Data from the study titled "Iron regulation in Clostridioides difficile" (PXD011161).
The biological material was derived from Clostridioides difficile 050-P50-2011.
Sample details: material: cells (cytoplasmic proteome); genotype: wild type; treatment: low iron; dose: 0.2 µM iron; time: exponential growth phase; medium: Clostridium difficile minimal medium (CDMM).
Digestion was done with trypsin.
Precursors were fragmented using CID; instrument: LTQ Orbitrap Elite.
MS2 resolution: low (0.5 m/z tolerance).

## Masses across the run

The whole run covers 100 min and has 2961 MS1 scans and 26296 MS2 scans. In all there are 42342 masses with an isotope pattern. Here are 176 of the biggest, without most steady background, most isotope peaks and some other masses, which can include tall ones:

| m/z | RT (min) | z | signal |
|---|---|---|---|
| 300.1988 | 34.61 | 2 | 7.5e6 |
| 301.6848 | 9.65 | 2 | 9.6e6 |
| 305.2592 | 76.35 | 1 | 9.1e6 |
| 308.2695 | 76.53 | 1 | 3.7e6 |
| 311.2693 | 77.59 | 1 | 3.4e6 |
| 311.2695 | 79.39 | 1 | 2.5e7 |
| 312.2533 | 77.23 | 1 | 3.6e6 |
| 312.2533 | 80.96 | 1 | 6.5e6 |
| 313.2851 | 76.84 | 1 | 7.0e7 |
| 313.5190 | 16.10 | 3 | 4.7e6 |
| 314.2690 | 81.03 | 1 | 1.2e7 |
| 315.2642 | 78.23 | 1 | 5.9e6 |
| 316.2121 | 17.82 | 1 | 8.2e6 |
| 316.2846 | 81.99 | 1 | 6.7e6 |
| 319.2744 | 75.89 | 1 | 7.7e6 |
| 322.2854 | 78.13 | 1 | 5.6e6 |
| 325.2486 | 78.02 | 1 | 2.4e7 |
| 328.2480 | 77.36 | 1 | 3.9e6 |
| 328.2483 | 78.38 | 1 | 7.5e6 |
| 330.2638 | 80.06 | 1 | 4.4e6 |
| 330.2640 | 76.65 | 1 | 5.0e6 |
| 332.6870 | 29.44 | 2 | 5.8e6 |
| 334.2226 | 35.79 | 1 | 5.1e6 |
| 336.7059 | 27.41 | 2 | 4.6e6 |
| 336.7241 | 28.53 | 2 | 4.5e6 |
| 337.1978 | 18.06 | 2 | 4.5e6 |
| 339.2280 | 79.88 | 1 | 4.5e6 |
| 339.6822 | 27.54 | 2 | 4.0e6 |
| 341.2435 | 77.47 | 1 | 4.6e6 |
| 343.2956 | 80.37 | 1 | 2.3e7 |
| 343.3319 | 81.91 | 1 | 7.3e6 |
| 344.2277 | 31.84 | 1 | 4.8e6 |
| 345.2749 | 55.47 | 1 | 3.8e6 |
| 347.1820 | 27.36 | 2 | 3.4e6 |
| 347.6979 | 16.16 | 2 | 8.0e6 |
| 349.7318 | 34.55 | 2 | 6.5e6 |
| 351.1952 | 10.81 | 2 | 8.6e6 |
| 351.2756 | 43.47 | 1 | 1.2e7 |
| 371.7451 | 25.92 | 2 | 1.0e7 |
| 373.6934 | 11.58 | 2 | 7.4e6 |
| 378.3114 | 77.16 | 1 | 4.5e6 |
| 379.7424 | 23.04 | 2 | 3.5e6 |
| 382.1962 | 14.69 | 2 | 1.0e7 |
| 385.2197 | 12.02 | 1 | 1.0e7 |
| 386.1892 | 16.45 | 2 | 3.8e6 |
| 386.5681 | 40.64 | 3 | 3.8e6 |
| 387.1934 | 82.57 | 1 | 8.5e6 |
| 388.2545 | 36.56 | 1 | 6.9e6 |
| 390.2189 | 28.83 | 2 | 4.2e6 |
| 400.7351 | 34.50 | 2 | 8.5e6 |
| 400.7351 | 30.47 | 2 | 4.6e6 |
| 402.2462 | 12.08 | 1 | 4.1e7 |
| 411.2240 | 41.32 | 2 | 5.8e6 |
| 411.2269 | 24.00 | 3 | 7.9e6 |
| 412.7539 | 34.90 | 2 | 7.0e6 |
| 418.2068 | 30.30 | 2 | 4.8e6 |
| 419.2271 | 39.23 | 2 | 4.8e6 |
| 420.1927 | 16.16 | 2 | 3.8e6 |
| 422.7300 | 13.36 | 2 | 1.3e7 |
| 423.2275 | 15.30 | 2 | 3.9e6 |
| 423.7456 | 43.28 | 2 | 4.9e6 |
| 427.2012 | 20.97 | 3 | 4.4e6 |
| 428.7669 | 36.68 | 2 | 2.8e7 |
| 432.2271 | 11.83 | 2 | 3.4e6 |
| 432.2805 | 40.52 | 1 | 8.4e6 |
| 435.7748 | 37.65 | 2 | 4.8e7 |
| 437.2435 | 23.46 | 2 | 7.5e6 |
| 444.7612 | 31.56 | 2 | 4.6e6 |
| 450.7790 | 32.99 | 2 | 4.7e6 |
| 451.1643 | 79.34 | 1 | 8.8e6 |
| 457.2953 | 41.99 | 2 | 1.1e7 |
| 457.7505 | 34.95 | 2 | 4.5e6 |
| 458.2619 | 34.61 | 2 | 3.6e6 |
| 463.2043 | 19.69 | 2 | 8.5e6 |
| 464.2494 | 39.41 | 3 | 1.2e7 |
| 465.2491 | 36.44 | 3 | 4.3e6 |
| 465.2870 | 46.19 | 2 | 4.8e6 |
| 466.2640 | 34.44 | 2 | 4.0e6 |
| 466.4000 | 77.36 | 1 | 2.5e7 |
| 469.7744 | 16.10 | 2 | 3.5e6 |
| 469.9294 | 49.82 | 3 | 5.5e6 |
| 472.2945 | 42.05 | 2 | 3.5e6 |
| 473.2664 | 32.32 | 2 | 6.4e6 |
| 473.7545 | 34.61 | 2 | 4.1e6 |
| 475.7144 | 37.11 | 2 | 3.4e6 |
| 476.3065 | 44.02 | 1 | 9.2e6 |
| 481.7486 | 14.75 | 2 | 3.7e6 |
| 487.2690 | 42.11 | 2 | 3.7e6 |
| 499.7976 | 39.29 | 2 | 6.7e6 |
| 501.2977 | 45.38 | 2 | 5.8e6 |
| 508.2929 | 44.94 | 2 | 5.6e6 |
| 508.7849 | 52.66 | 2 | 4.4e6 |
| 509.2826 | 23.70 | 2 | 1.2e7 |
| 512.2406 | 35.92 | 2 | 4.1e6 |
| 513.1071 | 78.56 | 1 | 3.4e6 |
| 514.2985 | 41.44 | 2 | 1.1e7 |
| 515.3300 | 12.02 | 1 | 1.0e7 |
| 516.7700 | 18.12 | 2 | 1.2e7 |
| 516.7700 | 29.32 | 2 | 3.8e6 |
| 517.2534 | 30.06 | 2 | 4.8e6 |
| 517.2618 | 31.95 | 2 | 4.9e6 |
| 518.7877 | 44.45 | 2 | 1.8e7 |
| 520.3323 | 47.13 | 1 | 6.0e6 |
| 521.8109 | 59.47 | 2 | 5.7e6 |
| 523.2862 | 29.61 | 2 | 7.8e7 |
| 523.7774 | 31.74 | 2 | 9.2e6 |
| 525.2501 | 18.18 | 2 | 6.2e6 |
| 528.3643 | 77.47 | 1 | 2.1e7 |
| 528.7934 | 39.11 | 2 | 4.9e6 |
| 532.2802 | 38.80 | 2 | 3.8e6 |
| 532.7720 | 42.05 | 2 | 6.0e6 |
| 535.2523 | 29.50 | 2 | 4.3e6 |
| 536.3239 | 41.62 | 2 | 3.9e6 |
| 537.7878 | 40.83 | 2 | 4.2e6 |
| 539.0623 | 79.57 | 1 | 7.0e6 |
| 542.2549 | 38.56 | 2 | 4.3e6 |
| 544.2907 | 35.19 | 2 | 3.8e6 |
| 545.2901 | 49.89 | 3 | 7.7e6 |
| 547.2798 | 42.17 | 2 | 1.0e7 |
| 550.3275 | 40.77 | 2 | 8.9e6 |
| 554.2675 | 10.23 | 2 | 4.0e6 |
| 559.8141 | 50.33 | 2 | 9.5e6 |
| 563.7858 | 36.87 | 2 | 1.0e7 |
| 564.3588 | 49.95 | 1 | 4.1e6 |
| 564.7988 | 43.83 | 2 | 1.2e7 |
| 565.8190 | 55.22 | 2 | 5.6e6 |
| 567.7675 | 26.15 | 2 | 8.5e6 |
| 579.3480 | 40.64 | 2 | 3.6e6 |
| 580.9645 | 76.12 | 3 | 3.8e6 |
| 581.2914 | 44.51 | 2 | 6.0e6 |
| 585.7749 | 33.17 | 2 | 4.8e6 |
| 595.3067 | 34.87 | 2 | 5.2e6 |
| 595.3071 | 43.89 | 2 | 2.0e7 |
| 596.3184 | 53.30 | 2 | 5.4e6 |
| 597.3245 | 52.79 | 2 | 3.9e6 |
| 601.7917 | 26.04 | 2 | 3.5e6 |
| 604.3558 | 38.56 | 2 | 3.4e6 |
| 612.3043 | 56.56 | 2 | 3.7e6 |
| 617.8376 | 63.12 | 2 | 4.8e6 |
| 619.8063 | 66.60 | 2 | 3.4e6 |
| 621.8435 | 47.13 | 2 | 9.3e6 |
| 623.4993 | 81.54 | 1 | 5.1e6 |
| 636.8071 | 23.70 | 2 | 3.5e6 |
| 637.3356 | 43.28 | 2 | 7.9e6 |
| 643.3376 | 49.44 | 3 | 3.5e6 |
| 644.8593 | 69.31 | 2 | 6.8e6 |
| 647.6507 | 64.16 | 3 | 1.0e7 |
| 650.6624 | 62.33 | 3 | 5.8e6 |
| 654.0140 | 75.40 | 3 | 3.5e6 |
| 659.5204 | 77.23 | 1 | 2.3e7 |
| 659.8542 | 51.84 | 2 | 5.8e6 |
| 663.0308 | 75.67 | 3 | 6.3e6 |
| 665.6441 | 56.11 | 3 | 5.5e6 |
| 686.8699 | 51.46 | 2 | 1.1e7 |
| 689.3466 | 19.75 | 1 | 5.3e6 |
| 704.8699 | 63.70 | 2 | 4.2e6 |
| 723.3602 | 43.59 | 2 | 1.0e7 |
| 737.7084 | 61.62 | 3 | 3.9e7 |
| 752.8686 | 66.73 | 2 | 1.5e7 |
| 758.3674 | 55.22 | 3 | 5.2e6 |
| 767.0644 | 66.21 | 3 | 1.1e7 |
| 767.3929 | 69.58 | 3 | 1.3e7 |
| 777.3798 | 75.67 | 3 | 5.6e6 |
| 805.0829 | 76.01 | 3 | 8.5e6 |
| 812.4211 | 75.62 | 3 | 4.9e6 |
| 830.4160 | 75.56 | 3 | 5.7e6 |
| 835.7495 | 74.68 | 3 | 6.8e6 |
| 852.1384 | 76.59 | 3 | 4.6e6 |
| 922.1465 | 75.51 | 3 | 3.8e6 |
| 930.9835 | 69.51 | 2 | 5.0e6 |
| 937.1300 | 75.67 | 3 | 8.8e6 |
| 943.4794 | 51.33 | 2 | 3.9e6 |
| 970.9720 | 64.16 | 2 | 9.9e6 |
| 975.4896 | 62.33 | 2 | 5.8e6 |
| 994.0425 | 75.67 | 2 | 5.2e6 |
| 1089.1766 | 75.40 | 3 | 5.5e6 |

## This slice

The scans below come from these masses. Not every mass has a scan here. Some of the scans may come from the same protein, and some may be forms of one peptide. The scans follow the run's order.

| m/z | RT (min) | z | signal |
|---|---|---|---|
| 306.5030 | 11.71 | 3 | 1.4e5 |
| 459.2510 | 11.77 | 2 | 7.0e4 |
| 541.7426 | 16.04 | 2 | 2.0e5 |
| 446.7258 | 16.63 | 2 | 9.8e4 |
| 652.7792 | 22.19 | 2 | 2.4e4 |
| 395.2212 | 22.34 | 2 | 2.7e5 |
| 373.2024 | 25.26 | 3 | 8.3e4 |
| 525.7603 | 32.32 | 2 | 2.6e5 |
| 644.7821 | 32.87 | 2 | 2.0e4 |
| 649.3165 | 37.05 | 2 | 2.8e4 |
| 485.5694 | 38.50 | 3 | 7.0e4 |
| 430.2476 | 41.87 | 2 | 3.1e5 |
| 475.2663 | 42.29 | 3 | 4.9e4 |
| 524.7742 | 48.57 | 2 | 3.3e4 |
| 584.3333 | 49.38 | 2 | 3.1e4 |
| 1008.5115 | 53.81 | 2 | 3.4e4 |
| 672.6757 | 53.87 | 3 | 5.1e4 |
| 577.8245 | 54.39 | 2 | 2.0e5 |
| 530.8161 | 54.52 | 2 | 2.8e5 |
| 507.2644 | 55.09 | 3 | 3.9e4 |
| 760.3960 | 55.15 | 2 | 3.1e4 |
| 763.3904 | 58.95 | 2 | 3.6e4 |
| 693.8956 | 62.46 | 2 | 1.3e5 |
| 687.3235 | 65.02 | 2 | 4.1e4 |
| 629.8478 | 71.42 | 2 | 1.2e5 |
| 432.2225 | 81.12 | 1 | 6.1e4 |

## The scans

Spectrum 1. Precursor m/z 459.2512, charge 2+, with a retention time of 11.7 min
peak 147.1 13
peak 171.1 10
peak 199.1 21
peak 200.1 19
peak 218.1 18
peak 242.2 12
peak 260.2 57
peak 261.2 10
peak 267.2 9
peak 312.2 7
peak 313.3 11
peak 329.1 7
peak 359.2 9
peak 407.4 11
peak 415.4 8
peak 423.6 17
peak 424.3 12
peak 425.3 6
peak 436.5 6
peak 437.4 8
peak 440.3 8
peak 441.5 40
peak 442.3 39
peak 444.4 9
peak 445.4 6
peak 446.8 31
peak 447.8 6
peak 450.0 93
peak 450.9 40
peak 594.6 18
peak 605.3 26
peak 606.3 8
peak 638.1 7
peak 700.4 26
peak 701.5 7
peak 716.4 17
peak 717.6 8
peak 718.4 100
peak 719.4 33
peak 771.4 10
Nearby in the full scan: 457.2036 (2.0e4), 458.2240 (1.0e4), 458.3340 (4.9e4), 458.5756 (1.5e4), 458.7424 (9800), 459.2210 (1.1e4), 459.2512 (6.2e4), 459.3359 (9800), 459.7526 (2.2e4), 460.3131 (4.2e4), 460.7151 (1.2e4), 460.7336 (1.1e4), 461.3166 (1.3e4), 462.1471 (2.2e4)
Annotated peaks: 147.1 is y1, 218.1 is y2, 313.3 is b3, 329.1 is y3-H2O, 424.3 is b4-H2O, 450.0 is parent-H2O²⁺, 605.3 is y5, 606.3 is y5 M+1, 700.4 is b6, 718.4 is y6, 719.4 is y6 M+1, 771.4 is b7
Best match: AKLEEEAK
Assignment confidence: 99%

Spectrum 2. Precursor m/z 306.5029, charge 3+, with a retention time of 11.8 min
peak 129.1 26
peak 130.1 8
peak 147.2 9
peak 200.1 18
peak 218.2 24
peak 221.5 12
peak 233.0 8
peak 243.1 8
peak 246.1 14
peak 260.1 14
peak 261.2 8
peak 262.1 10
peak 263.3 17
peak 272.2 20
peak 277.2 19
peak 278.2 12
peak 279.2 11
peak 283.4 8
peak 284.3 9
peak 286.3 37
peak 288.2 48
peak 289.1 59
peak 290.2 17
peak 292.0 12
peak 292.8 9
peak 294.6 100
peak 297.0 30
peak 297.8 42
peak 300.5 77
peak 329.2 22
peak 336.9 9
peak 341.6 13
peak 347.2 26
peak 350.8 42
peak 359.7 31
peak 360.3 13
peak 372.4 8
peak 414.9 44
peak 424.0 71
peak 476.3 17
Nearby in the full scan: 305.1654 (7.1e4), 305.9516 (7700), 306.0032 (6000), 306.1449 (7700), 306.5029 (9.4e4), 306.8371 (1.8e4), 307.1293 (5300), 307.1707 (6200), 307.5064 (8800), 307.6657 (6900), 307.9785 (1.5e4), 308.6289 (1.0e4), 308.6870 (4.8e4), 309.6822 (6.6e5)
Annotated peaks: 129.1 is y1-H2O, 147.2 is y1, 200.1 is b2, 218.2 is y2, 286.3 is b5²⁺, 300.5 is parent-H2O³⁺, 347.2 is y3, 350.8 is b6²⁺, 359.7 is y6²⁺, 424.0 is y7²⁺, 476.3 is y4
Best match: AKLEEEAK
Assignment confidence: 99%

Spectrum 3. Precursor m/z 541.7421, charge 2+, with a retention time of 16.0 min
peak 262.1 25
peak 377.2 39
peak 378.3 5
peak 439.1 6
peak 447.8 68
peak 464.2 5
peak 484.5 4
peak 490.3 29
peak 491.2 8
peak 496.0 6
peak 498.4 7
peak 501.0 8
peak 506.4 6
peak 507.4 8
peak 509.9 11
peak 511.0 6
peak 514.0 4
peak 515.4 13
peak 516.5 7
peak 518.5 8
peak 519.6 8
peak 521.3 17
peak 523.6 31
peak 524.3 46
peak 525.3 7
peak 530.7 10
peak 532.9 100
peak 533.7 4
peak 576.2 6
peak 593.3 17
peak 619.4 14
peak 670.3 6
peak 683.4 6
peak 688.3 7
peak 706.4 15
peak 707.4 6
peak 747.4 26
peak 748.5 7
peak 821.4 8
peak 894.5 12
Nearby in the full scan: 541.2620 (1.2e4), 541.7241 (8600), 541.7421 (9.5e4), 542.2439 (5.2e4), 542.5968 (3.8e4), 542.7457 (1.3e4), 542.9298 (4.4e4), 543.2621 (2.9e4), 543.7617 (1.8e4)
Annotated peaks: no ion series assigned
Best match: no reliable match

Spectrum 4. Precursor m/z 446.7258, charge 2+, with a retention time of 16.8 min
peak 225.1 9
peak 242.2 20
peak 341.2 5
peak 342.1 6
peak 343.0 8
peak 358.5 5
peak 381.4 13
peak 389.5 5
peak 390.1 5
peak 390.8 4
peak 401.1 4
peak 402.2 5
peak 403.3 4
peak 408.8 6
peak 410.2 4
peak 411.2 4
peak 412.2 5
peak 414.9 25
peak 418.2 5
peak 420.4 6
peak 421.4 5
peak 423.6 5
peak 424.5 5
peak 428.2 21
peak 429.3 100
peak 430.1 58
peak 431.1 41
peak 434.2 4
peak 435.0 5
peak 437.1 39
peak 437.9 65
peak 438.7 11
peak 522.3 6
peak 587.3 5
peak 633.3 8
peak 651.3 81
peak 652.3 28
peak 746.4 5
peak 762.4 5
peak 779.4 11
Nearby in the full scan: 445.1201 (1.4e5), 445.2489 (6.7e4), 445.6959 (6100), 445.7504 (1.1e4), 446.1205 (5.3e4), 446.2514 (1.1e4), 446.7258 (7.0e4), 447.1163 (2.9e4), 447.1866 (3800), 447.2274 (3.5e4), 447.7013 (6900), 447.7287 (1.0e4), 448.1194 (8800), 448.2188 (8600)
Annotated peaks: 225.1 is b2-NH3, 242.2 is b2, 381.4 is y6-H2O²⁺, 437.9 is parent-H2O²⁺, 522.3 is y4, 633.3 is y5-H2O, 651.3 is y5, 652.3 is y5 M+1, 746.4 is b6, 762.4 is y6-NH3, 779.4 is y6
Best match: LQEM[Oxidation]VEK
Assignment confidence: 98%

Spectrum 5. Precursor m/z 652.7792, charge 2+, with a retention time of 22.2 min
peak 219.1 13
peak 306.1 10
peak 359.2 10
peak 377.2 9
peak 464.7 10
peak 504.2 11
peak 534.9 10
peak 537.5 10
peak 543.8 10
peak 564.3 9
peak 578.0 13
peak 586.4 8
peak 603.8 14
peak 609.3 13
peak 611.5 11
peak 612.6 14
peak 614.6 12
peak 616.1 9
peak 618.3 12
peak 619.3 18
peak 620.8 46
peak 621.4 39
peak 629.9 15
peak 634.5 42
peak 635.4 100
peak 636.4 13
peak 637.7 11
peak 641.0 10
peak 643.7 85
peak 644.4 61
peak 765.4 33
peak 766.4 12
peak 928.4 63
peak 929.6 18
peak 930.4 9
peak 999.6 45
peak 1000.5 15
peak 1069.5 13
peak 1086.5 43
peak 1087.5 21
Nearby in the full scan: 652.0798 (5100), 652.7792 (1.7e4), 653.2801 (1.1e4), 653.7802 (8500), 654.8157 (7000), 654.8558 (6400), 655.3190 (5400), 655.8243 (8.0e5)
Annotated peaks: 219.1 is b2, 306.1 is b3, 359.2 is b4-H2O, 377.2 is b4, 464.7 is y7²⁺, 504.2 is y4, 534.9 is y9-H2O²⁺, 543.8 is y9²⁺, 643.7 is parent-H2O²⁺, 765.4 is y6, 766.4 is y6 M+1, 928.4 is y7, 929.6 is y7 M+1, 930.4 is b8, 999.6 is y8, 1000.5 is y8 M+1, 1069.5 is y9-NH3, 1086.5 is y9, 1087.5 is y9 M+1
Best match: M[Oxidation]ASAYNM[Oxidation]EVEK
Assignment confidence: 99%

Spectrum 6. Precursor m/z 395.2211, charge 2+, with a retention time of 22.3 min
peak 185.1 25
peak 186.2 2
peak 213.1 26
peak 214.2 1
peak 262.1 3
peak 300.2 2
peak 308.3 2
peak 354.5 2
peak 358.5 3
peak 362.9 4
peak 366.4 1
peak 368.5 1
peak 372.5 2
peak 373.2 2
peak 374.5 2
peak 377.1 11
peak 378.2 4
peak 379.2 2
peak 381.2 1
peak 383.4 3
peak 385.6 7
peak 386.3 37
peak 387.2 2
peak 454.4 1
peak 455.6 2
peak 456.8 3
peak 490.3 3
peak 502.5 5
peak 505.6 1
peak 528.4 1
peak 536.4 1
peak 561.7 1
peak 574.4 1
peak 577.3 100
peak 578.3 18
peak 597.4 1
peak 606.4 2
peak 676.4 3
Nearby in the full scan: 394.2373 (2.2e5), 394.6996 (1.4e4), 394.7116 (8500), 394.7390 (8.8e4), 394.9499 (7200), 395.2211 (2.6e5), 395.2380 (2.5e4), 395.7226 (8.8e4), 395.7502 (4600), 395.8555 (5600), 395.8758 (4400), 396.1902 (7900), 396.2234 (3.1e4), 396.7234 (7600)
Annotated peaks: 185.1 is a2, 213.1 is b2, 262.1 is y2, 300.2 is b3, 373.2 is y3-H2O, 386.3 is parent-H2O²⁺, 490.3 is y4, 577.3 is y5, 578.3 is y5 M+1, 676.4 is y6
Best match: LVSVEDK
Assignment confidence: 90%

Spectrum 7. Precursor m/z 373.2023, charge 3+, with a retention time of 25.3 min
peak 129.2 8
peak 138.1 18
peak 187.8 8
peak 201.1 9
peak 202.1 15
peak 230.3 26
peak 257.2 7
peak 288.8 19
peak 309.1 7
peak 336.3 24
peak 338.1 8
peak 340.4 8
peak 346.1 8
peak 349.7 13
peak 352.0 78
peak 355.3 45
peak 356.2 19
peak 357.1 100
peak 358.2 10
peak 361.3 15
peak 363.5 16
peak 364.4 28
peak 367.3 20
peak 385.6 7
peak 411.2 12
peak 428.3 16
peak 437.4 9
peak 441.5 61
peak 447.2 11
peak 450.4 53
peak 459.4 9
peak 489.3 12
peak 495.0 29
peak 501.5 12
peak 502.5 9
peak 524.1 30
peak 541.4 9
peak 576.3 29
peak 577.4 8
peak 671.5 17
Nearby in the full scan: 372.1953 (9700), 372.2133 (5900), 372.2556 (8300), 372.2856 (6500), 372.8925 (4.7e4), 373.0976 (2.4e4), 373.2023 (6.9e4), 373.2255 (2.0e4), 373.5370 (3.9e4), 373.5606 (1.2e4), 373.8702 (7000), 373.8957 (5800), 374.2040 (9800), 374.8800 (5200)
Annotated peaks: 138.1 is y2²⁺, 201.1 is b2-H2O, 230.3 is y4²⁺, 257.2 is y2-H2O, 336.3 is y6²⁺, 367.3 is parent-H2O³⁺, 385.6 is y7²⁺, 441.5 is y4-H2O or y8-H2O²⁺, 447.2 is b4, 450.4 is y8²⁺, 459.4 is y4, 524.1 is y9²⁺, 671.5 is y6
Best match: AM[Oxidation]EVPDAIKK
Assignment confidence: 99%

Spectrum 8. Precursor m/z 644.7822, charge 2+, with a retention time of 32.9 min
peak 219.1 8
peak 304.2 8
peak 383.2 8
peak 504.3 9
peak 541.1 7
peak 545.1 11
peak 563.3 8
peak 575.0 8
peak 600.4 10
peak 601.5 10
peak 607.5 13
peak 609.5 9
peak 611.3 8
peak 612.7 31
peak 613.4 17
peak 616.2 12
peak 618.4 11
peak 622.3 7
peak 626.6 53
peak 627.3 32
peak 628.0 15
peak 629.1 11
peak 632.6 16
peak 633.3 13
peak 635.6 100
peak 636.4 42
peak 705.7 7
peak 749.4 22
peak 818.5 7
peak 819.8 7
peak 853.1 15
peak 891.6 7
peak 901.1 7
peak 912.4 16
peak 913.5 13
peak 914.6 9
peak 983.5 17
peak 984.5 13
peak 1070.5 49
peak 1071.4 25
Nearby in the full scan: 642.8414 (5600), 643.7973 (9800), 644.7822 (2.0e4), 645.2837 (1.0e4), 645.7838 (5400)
Compared with scan 5, this peptide measures about 15.99 Da lighter. Recurring here: that scan's b2 and y4. Shifted by that mass: scan 5's y6 to 749.4, y7 to 912.4, y8 to 983.5, y9 to 1070.5.
Annotated peaks: 219.1 is b2, 504.3 is y4, 618.4 is y5-NH3, 749.4 is y6, 912.4 is y7, 983.5 is y8, 984.5 is y8 M+1, 1070.5 is y9, 1071.4 is y9 M+1
Best match: M[Oxidation]ASAYNMEVEK
Assignment confidence: 99%

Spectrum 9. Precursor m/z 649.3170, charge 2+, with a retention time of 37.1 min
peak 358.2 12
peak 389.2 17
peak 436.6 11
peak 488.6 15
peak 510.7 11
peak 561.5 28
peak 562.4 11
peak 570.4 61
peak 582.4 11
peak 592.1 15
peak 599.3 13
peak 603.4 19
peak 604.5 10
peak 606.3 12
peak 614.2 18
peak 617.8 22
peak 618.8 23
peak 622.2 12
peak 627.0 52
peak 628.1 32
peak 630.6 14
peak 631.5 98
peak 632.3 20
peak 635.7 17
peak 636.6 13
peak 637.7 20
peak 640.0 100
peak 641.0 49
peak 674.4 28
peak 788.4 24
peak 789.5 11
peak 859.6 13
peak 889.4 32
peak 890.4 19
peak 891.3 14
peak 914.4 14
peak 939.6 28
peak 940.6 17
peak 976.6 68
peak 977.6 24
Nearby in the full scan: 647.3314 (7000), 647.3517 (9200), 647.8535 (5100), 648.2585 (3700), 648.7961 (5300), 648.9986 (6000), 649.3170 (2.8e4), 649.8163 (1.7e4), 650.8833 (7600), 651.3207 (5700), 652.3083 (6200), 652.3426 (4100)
Annotated peaks: 389.2 is y3, 570.4 is y10²⁺, 603.4 is y5, 606.3 is b6-H2O, 640.0 is parent-H2O²⁺, 674.4 is y6, 788.4 is y7, 789.5 is y7 M+1, 889.4 is y8, 890.4 is y8 M+1, 976.6 is y9, 977.6 is y9 M+1
Best match: TGYSTNADVLEK
Assignment confidence: 99%

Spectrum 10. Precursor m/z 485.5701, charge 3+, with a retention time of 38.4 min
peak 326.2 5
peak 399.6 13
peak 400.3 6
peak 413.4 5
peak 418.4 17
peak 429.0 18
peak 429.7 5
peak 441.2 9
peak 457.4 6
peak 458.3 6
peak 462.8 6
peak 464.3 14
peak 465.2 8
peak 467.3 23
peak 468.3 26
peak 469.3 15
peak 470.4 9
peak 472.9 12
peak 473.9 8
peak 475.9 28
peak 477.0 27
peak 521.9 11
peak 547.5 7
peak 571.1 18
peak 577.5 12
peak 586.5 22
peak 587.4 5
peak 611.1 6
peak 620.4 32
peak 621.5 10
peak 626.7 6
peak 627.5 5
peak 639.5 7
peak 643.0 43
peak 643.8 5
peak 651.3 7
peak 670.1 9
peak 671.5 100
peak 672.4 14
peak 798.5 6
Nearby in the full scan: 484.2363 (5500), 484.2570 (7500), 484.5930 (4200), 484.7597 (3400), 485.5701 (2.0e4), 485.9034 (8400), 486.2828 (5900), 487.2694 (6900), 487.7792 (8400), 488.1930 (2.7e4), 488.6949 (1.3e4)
Annotated peaks: 326.2 is y5²⁺, 399.6 is y6²⁺, 413.4 is b4, 429.0 is y10³⁺, 441.2 is y3, 457.4 is y7²⁺, 521.9 is y8²⁺, 586.5 is y9²⁺, 643.0 is y10²⁺, 651.3 is y5, 671.5 is y11²⁺, 798.5 is y6
Best match: IGLEEDM[Oxidation]PIEHR
Assignment confidence: 99%

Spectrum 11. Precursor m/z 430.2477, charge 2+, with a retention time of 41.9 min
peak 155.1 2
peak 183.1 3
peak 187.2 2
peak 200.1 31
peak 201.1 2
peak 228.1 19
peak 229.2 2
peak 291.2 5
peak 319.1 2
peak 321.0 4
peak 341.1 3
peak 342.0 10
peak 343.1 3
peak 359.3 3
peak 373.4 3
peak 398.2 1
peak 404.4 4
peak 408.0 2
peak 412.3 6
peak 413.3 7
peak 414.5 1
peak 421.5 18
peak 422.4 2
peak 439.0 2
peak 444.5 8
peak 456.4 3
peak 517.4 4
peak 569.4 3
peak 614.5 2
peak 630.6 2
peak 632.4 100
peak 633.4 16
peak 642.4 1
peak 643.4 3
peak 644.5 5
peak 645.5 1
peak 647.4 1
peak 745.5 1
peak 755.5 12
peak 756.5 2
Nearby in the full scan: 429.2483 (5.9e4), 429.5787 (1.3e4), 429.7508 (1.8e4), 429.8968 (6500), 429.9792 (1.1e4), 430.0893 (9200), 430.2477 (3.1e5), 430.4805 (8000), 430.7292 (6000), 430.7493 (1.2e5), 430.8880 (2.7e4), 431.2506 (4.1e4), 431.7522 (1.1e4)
Annotated peaks: 200.1 is a2, 228.1 is b2, 291.2 is y3, 373.4 is y7²⁺, 404.4 is y4, 421.5 is parent-H2O²⁺, 456.4 is b4, 517.4 is y5, 569.4 is b5, 614.5 is y6-H2O, 632.4 is y6, 633.4 is y6 M+1
Best match: NIDLISGK
Assignment confidence: 99%

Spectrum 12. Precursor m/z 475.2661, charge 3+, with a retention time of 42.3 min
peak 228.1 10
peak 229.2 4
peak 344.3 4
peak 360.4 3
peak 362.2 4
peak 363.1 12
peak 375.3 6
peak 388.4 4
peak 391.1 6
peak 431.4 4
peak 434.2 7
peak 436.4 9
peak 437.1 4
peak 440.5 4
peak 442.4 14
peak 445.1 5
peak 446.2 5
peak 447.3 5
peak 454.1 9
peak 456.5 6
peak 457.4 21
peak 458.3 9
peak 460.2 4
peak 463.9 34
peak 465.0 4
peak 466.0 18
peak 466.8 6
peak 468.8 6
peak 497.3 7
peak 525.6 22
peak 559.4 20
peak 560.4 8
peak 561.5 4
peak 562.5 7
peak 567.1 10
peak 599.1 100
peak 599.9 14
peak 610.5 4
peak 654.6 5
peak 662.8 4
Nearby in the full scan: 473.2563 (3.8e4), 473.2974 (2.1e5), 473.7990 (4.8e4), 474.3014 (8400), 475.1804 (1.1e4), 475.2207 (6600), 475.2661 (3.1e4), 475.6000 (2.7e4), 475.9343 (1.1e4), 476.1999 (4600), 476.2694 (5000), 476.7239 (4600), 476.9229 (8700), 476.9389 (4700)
Annotated peaks: 228.1 is b2, 360.4 is y3, 375.3 is b3, 440.5 is y8²⁺, 442.4 is y12³⁺, 463.9 is b9²⁺, 468.8 is y9²⁺, 497.3 is y4, 525.6 is y10²⁺, 599.1 is y11²⁺
Best match: VQM[Oxidation]IGGIVLHQGR
Assignment confidence: 99%

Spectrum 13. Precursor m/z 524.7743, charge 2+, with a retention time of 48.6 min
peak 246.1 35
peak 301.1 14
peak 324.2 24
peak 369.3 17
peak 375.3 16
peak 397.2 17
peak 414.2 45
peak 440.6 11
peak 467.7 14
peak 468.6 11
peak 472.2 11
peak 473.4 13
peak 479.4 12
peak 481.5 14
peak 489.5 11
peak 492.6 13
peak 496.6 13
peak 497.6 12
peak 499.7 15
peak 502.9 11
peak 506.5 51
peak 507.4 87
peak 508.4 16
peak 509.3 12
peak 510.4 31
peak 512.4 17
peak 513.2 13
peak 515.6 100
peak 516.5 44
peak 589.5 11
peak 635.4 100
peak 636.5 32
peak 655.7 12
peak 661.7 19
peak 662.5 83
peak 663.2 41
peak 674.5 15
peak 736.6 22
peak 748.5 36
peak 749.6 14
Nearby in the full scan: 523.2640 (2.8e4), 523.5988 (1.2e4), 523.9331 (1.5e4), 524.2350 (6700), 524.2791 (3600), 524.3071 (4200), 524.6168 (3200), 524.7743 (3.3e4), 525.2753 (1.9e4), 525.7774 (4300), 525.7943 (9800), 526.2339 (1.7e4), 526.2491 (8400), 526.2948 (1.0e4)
Annotated peaks: 246.1 is y2, 301.1 is b3, 375.3 is y3, 397.2 is b4-NH3, 414.2 is b4, 496.6 is y8²⁺, 515.6 is parent-H2O²⁺, 635.4 is y5, 636.5 is y5 M+1, 674.5 is b6, 748.5 is y6, 749.6 is y6 M+1
Best match: GNEILFEAR
Assignment confidence: 98%

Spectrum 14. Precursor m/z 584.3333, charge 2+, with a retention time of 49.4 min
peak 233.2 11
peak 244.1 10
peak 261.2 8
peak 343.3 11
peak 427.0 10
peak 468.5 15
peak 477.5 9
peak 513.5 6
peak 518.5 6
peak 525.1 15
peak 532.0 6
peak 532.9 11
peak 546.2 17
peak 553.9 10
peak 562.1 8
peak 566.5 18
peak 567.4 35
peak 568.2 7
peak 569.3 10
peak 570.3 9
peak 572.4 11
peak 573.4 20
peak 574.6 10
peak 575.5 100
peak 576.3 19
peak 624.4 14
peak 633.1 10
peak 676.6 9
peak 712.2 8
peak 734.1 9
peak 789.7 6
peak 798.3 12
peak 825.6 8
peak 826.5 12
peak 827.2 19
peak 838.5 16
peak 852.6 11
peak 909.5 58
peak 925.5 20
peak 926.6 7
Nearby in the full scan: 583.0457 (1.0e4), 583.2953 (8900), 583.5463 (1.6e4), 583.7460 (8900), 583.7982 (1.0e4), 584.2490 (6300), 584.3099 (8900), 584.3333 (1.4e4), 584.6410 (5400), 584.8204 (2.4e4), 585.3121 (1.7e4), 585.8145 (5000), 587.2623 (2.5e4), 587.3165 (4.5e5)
Annotated peaks: 343.3 is y3, 427.0 is y8²⁺, 477.5 is y9²⁺, 513.5 is y5, 575.5 is parent-H2O²⁺, 624.4 is y6-H2O, 712.2 is b7, 825.6 is b8, 852.6 is y8
Best match: VDTPIEGIPVK
Assignment confidence: 95%

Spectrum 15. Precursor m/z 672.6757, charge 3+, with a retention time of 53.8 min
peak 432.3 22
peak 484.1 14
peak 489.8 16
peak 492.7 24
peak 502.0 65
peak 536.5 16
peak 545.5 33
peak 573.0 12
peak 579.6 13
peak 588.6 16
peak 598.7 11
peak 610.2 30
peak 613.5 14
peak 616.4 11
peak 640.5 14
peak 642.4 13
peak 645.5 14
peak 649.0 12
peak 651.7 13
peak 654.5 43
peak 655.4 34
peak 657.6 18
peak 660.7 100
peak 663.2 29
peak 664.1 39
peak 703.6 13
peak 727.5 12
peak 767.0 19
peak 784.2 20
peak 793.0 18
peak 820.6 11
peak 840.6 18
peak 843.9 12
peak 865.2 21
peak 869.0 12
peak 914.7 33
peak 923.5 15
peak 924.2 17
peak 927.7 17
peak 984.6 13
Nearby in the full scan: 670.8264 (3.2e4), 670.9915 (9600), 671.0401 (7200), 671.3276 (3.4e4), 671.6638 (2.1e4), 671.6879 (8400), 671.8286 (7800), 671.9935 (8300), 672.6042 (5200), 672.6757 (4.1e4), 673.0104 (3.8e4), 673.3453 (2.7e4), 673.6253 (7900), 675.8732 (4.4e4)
Annotated peaks: 432.3 is y4, 502.0 is y10²⁺, 545.5 is y5, 613.5 is b6, 645.5 is y13²⁺, 657.6 is b13²⁺, 703.6 is y7, 727.5 is b7, 767.0 is y15²⁺, 784.2 is b16-H2O²⁺, 793.0 is b16²⁺, 840.6 is b8, 914.7 is y18-H2O²⁺, 923.5 is y18²⁺, 927.7 is b9
Best match: AVVDVENLSSPSDGTLPTSK
Assignment confidence: 99%

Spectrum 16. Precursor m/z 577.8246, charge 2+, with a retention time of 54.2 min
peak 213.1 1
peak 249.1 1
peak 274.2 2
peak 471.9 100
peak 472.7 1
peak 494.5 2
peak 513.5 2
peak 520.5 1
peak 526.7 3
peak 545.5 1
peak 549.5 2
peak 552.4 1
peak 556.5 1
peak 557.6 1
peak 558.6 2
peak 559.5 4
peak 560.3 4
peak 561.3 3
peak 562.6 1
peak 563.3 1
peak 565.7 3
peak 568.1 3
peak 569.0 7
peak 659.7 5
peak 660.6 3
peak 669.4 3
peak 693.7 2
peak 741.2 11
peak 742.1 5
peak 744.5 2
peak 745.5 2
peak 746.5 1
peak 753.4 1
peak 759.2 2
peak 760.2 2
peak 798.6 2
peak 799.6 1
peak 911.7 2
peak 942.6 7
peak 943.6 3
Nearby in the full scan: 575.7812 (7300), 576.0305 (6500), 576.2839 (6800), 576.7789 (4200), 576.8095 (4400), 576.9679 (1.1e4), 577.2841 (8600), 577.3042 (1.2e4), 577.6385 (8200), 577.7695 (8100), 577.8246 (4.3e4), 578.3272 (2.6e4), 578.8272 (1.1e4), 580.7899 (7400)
Annotated peaks: no ion series assigned
Best match: no peptide assigned

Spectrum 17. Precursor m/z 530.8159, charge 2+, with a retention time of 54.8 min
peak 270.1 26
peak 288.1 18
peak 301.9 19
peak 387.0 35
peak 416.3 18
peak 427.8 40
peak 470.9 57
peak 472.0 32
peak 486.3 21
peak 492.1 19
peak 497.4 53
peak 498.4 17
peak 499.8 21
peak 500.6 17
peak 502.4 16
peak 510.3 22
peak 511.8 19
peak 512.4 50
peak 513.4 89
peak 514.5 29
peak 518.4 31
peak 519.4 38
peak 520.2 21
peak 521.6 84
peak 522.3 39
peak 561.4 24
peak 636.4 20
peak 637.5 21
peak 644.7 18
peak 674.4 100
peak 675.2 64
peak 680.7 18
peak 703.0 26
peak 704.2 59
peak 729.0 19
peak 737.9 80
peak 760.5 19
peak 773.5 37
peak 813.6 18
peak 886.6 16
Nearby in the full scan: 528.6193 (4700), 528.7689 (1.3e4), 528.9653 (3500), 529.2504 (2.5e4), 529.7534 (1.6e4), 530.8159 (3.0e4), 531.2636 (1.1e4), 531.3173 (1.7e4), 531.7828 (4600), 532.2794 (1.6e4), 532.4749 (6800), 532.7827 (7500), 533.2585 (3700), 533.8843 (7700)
Annotated peaks: 270.1 is b3-H2O, 288.1 is b3, 387.0 is b4, 521.6 is parent-H2O²⁺, 561.4 is y5, 674.4 is y6, 773.5 is y7, 813.6 is b8, 886.6 is y8
Best match: SSLVLEAITK
Assignment confidence: 99%

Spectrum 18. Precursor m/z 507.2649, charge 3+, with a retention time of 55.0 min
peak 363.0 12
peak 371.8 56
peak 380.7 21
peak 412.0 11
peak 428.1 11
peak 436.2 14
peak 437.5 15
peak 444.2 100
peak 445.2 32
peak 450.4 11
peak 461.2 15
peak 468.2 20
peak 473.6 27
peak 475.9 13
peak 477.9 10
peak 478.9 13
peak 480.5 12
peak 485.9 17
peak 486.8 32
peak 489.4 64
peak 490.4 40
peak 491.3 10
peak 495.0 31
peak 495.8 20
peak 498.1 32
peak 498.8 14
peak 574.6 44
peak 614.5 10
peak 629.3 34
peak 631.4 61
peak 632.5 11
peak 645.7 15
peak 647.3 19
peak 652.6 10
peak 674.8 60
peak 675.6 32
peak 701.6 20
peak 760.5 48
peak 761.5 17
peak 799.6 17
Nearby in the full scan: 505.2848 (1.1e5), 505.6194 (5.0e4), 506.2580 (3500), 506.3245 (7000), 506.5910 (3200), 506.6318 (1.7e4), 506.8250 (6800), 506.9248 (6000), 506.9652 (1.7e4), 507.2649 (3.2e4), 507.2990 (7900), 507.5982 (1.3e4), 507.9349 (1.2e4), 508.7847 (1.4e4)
Annotated peaks: 371.8 is b7-H2O²⁺ or y7-H2O²⁺, 380.7 is y7²⁺ or b7²⁺, 436.2 is b8-H2O²⁺, 437.5 is y8²⁺, 461.2 is y4, 574.6 is y5, 631.4 is y6, 632.5 is y6 M+1, 647.3 is b6, 760.5 is y7, 761.5 is y7 M+1
Best match: NM[Oxidation]VNATIEGLNSLK
Assignment confidence: 90%

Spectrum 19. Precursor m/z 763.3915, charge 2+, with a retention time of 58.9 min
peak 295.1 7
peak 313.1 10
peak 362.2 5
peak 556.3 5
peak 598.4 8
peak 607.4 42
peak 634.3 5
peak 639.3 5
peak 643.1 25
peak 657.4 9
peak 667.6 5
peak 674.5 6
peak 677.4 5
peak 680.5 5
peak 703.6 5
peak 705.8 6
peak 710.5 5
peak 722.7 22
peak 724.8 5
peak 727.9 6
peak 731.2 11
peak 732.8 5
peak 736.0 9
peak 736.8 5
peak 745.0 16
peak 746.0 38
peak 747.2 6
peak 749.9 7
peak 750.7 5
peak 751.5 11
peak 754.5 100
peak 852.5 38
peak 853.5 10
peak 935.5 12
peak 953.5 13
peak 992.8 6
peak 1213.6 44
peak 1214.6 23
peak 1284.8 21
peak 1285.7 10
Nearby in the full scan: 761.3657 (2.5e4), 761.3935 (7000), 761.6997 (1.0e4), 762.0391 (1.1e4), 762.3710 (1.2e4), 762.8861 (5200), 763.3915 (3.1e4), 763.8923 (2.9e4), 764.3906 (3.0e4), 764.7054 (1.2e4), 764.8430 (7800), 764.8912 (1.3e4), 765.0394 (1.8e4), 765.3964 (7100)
Annotated peaks: 295.1 is b3-H2O, 313.1 is b3, 556.3 is b5-NH3, 598.4 is y10-H2O²⁺, 607.4 is y10²⁺, 643.1 is y11²⁺, 657.4 is b6-NH3, 674.5 is b6, 754.5 is parent-H2O²⁺, 852.5 is y7, 853.5 is y7 M+1, 935.5 is y8-H2O, 953.5 is y8, 1213.6 is y10, 1214.6 is y10 M+1, 1284.8 is y11, 1285.7 is y11 M+1
Best match: QIAPYTPNFLM[Oxidation]SK
Assignment confidence: 90%

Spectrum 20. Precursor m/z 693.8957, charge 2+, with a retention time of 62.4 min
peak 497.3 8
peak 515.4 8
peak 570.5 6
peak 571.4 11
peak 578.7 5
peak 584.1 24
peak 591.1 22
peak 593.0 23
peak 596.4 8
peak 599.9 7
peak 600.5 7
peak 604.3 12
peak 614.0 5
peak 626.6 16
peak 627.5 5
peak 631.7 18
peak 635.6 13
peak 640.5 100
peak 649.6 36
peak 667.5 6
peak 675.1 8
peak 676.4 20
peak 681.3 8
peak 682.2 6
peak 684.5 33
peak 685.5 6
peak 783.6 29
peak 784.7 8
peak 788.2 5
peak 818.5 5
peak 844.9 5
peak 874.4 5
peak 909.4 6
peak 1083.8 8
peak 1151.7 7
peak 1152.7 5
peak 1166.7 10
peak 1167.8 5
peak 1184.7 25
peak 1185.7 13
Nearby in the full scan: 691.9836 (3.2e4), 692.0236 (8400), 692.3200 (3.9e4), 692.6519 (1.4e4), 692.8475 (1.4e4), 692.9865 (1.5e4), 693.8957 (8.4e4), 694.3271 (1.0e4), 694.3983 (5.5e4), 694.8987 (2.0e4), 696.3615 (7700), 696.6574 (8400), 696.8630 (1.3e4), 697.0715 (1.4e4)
Annotated peaks: 571.4 is b5, 593.0 is b11²⁺, 604.3 is y6, 640.5 is b12-H2O²⁺, 649.6 is b12²⁺, 667.5 is b6-NH3, 684.5 is b6, 783.6 is b7, 784.7 is b7 M+1, 1083.8 is b10, 1166.7 is b11-H2O, 1184.7 is b11, 1185.7 is b11 M+1
Best match: KTIDLLVDNATIA
Assignment confidence: 99%

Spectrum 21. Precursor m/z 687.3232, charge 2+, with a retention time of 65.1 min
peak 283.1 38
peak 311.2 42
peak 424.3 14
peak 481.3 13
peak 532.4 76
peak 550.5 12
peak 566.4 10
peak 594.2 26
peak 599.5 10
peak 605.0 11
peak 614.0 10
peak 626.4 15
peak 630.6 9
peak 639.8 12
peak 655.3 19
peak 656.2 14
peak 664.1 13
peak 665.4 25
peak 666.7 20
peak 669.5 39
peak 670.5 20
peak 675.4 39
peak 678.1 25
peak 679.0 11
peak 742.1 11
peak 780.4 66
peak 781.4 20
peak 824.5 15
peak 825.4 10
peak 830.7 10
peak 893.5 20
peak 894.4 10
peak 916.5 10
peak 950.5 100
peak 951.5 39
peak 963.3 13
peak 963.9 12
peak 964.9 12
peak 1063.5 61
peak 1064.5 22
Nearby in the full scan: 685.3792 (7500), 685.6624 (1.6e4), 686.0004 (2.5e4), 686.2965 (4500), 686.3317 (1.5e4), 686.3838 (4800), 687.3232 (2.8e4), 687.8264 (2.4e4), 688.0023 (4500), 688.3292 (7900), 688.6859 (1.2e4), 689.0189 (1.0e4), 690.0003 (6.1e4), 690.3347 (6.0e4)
Annotated peaks: 283.1 is a2, 311.2 is b2, 424.3 is b3, 481.3 is b4, 532.4 is y9²⁺, 550.5 is y4, 566.4 is a5, 605.0 is y10-H2O²⁺, 614.0 is y10²⁺, 665.4 is y5, 780.4 is y6, 781.4 is y6 M+1, 824.5 is b7, 825.4 is b7 M+1, 893.5 is y7, 894.4 is y7 M+1, 950.5 is y8, 951.5 is y8 M+1, 1063.5 is y9, 1064.5 is y9 M+1
Best match: FYIGLDDDLM[Oxidation]R
Assignment confidence: 99%

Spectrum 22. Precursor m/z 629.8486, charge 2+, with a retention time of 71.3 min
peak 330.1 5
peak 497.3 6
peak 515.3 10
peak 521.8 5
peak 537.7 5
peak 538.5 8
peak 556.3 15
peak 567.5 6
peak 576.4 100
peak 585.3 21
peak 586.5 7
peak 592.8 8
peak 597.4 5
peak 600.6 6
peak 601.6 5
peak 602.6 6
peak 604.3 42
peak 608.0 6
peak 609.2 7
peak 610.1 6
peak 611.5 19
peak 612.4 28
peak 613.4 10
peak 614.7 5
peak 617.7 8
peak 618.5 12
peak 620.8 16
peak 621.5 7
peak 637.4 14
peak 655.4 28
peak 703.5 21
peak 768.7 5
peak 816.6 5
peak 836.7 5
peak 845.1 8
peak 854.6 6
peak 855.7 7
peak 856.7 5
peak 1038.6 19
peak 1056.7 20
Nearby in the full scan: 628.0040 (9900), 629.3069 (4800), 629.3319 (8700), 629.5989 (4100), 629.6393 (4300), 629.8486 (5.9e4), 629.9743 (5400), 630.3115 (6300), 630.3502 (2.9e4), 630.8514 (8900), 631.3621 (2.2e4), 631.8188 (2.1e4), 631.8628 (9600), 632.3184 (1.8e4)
Compared with scan 20, the neutral mass is about 128.09 Da lighter. The peaks in common include scan 20's y6. Shifted by that mass: that scan's b6 to 556.3 (b5 here), b7 to 655.4 (b6 here), b11 to 1056.7 (b10 here).
Annotated peaks: 330.1 is b3, 538.5 is b5-H2O, 556.3 is b5, 604.3 is y6, 620.8 is parent-H2O²⁺, 637.4 is b6-H2O, 655.4 is b6, 703.5 is y7, 816.6 is y8, 1038.6 is b10-H2O, 1056.7 is b10
Best match: TIDLLVDNATIA
Assignment confidence: 90%

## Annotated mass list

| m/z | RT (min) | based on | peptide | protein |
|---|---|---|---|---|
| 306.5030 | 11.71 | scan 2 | AKLEEEAK | tig |
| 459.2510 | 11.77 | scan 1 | AKLEEEAK | tig |
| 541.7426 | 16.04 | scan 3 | unlabelled | - |
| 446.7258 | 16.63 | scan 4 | LQEM[Oxidation]VEK | tig |
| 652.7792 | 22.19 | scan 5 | M[Oxidation]ASAYNM[Oxidation]EVEK | tig |
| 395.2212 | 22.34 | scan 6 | LVSVEDK | tig |
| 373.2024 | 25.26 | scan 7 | AM[Oxidation]EVPDAIKK | rpsE |
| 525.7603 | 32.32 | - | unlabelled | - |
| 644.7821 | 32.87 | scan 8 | M[Oxidation]ASAYNMEVEK | tig |
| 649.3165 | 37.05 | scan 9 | TGYSTNADVLEK | polA |
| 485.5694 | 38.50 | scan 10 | IGLEEDM[Oxidation]PIEHR | secA1 |
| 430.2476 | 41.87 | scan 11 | NIDLISGK | ABC transporter permease (A0A9Q9QRA1) |
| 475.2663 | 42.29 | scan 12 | VQM[Oxidation]IGGIVLHQGR | secA1 |
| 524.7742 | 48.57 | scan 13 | GNEILFEAR | secA1 |
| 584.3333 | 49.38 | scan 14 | VDTPIEGIPVK | secA1 |
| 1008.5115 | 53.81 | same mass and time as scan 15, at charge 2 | AVVDVENLSSPSDGTLPTSK | secA1 |
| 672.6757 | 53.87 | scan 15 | AVVDVENLSSPSDGTLPTSK | secA1 |
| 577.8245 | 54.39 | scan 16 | unlabelled | - |
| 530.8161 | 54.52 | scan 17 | SSLVLEAITK | tig |
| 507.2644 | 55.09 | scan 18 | NM[Oxidation]VNATIEGLNSLK | rpsE |
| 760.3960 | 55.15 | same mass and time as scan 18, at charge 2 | NM[Oxidation]VNATIEGLNSLK | rpsE |
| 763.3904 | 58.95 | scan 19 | QIAPYTPNFLM[Oxidation]SK | ABC transporter permease (A0A9Q9QRA1) |
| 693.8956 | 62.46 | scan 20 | KTIDLLVDNATIA | tig |
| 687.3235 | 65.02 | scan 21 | FYIGLDDDLM[Oxidation]R | secA1 |
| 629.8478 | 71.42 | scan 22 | TIDLLVDNATIA | tig |
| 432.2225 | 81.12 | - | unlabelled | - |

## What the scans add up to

- Scans 1, 2, 4, 5, 6, 8, 17, 20 and 22: 7 peptides of Trigger factor (tig, Q180E9). These scans cover residues 142-148, 152-158, 273-280, 358-367, 385-395 and 416-428 of its 428 residues.
- Scans 7 and 18: 2 peptides of Small ribosomal subunit protein uS5 (rpsE, Q18CH3). These scans cover residues 56-65 and 138-151 of its 169 residues.
- Scans 10, 12, 13, 14, 15 and 21: 6 peptides of Protein translocase subunit SecA 1 (secA1, Q18CN0). These scans cover residues 84-96, 519-538, 597-607, 621-632 and 844-863 of its 891 residues.
- Scans 11 and 19: 2 peptides of ABC transporter permease (KRM00_000294, A0A9Q9QRA1). These scans cover residues 199-219 of its 252 residues.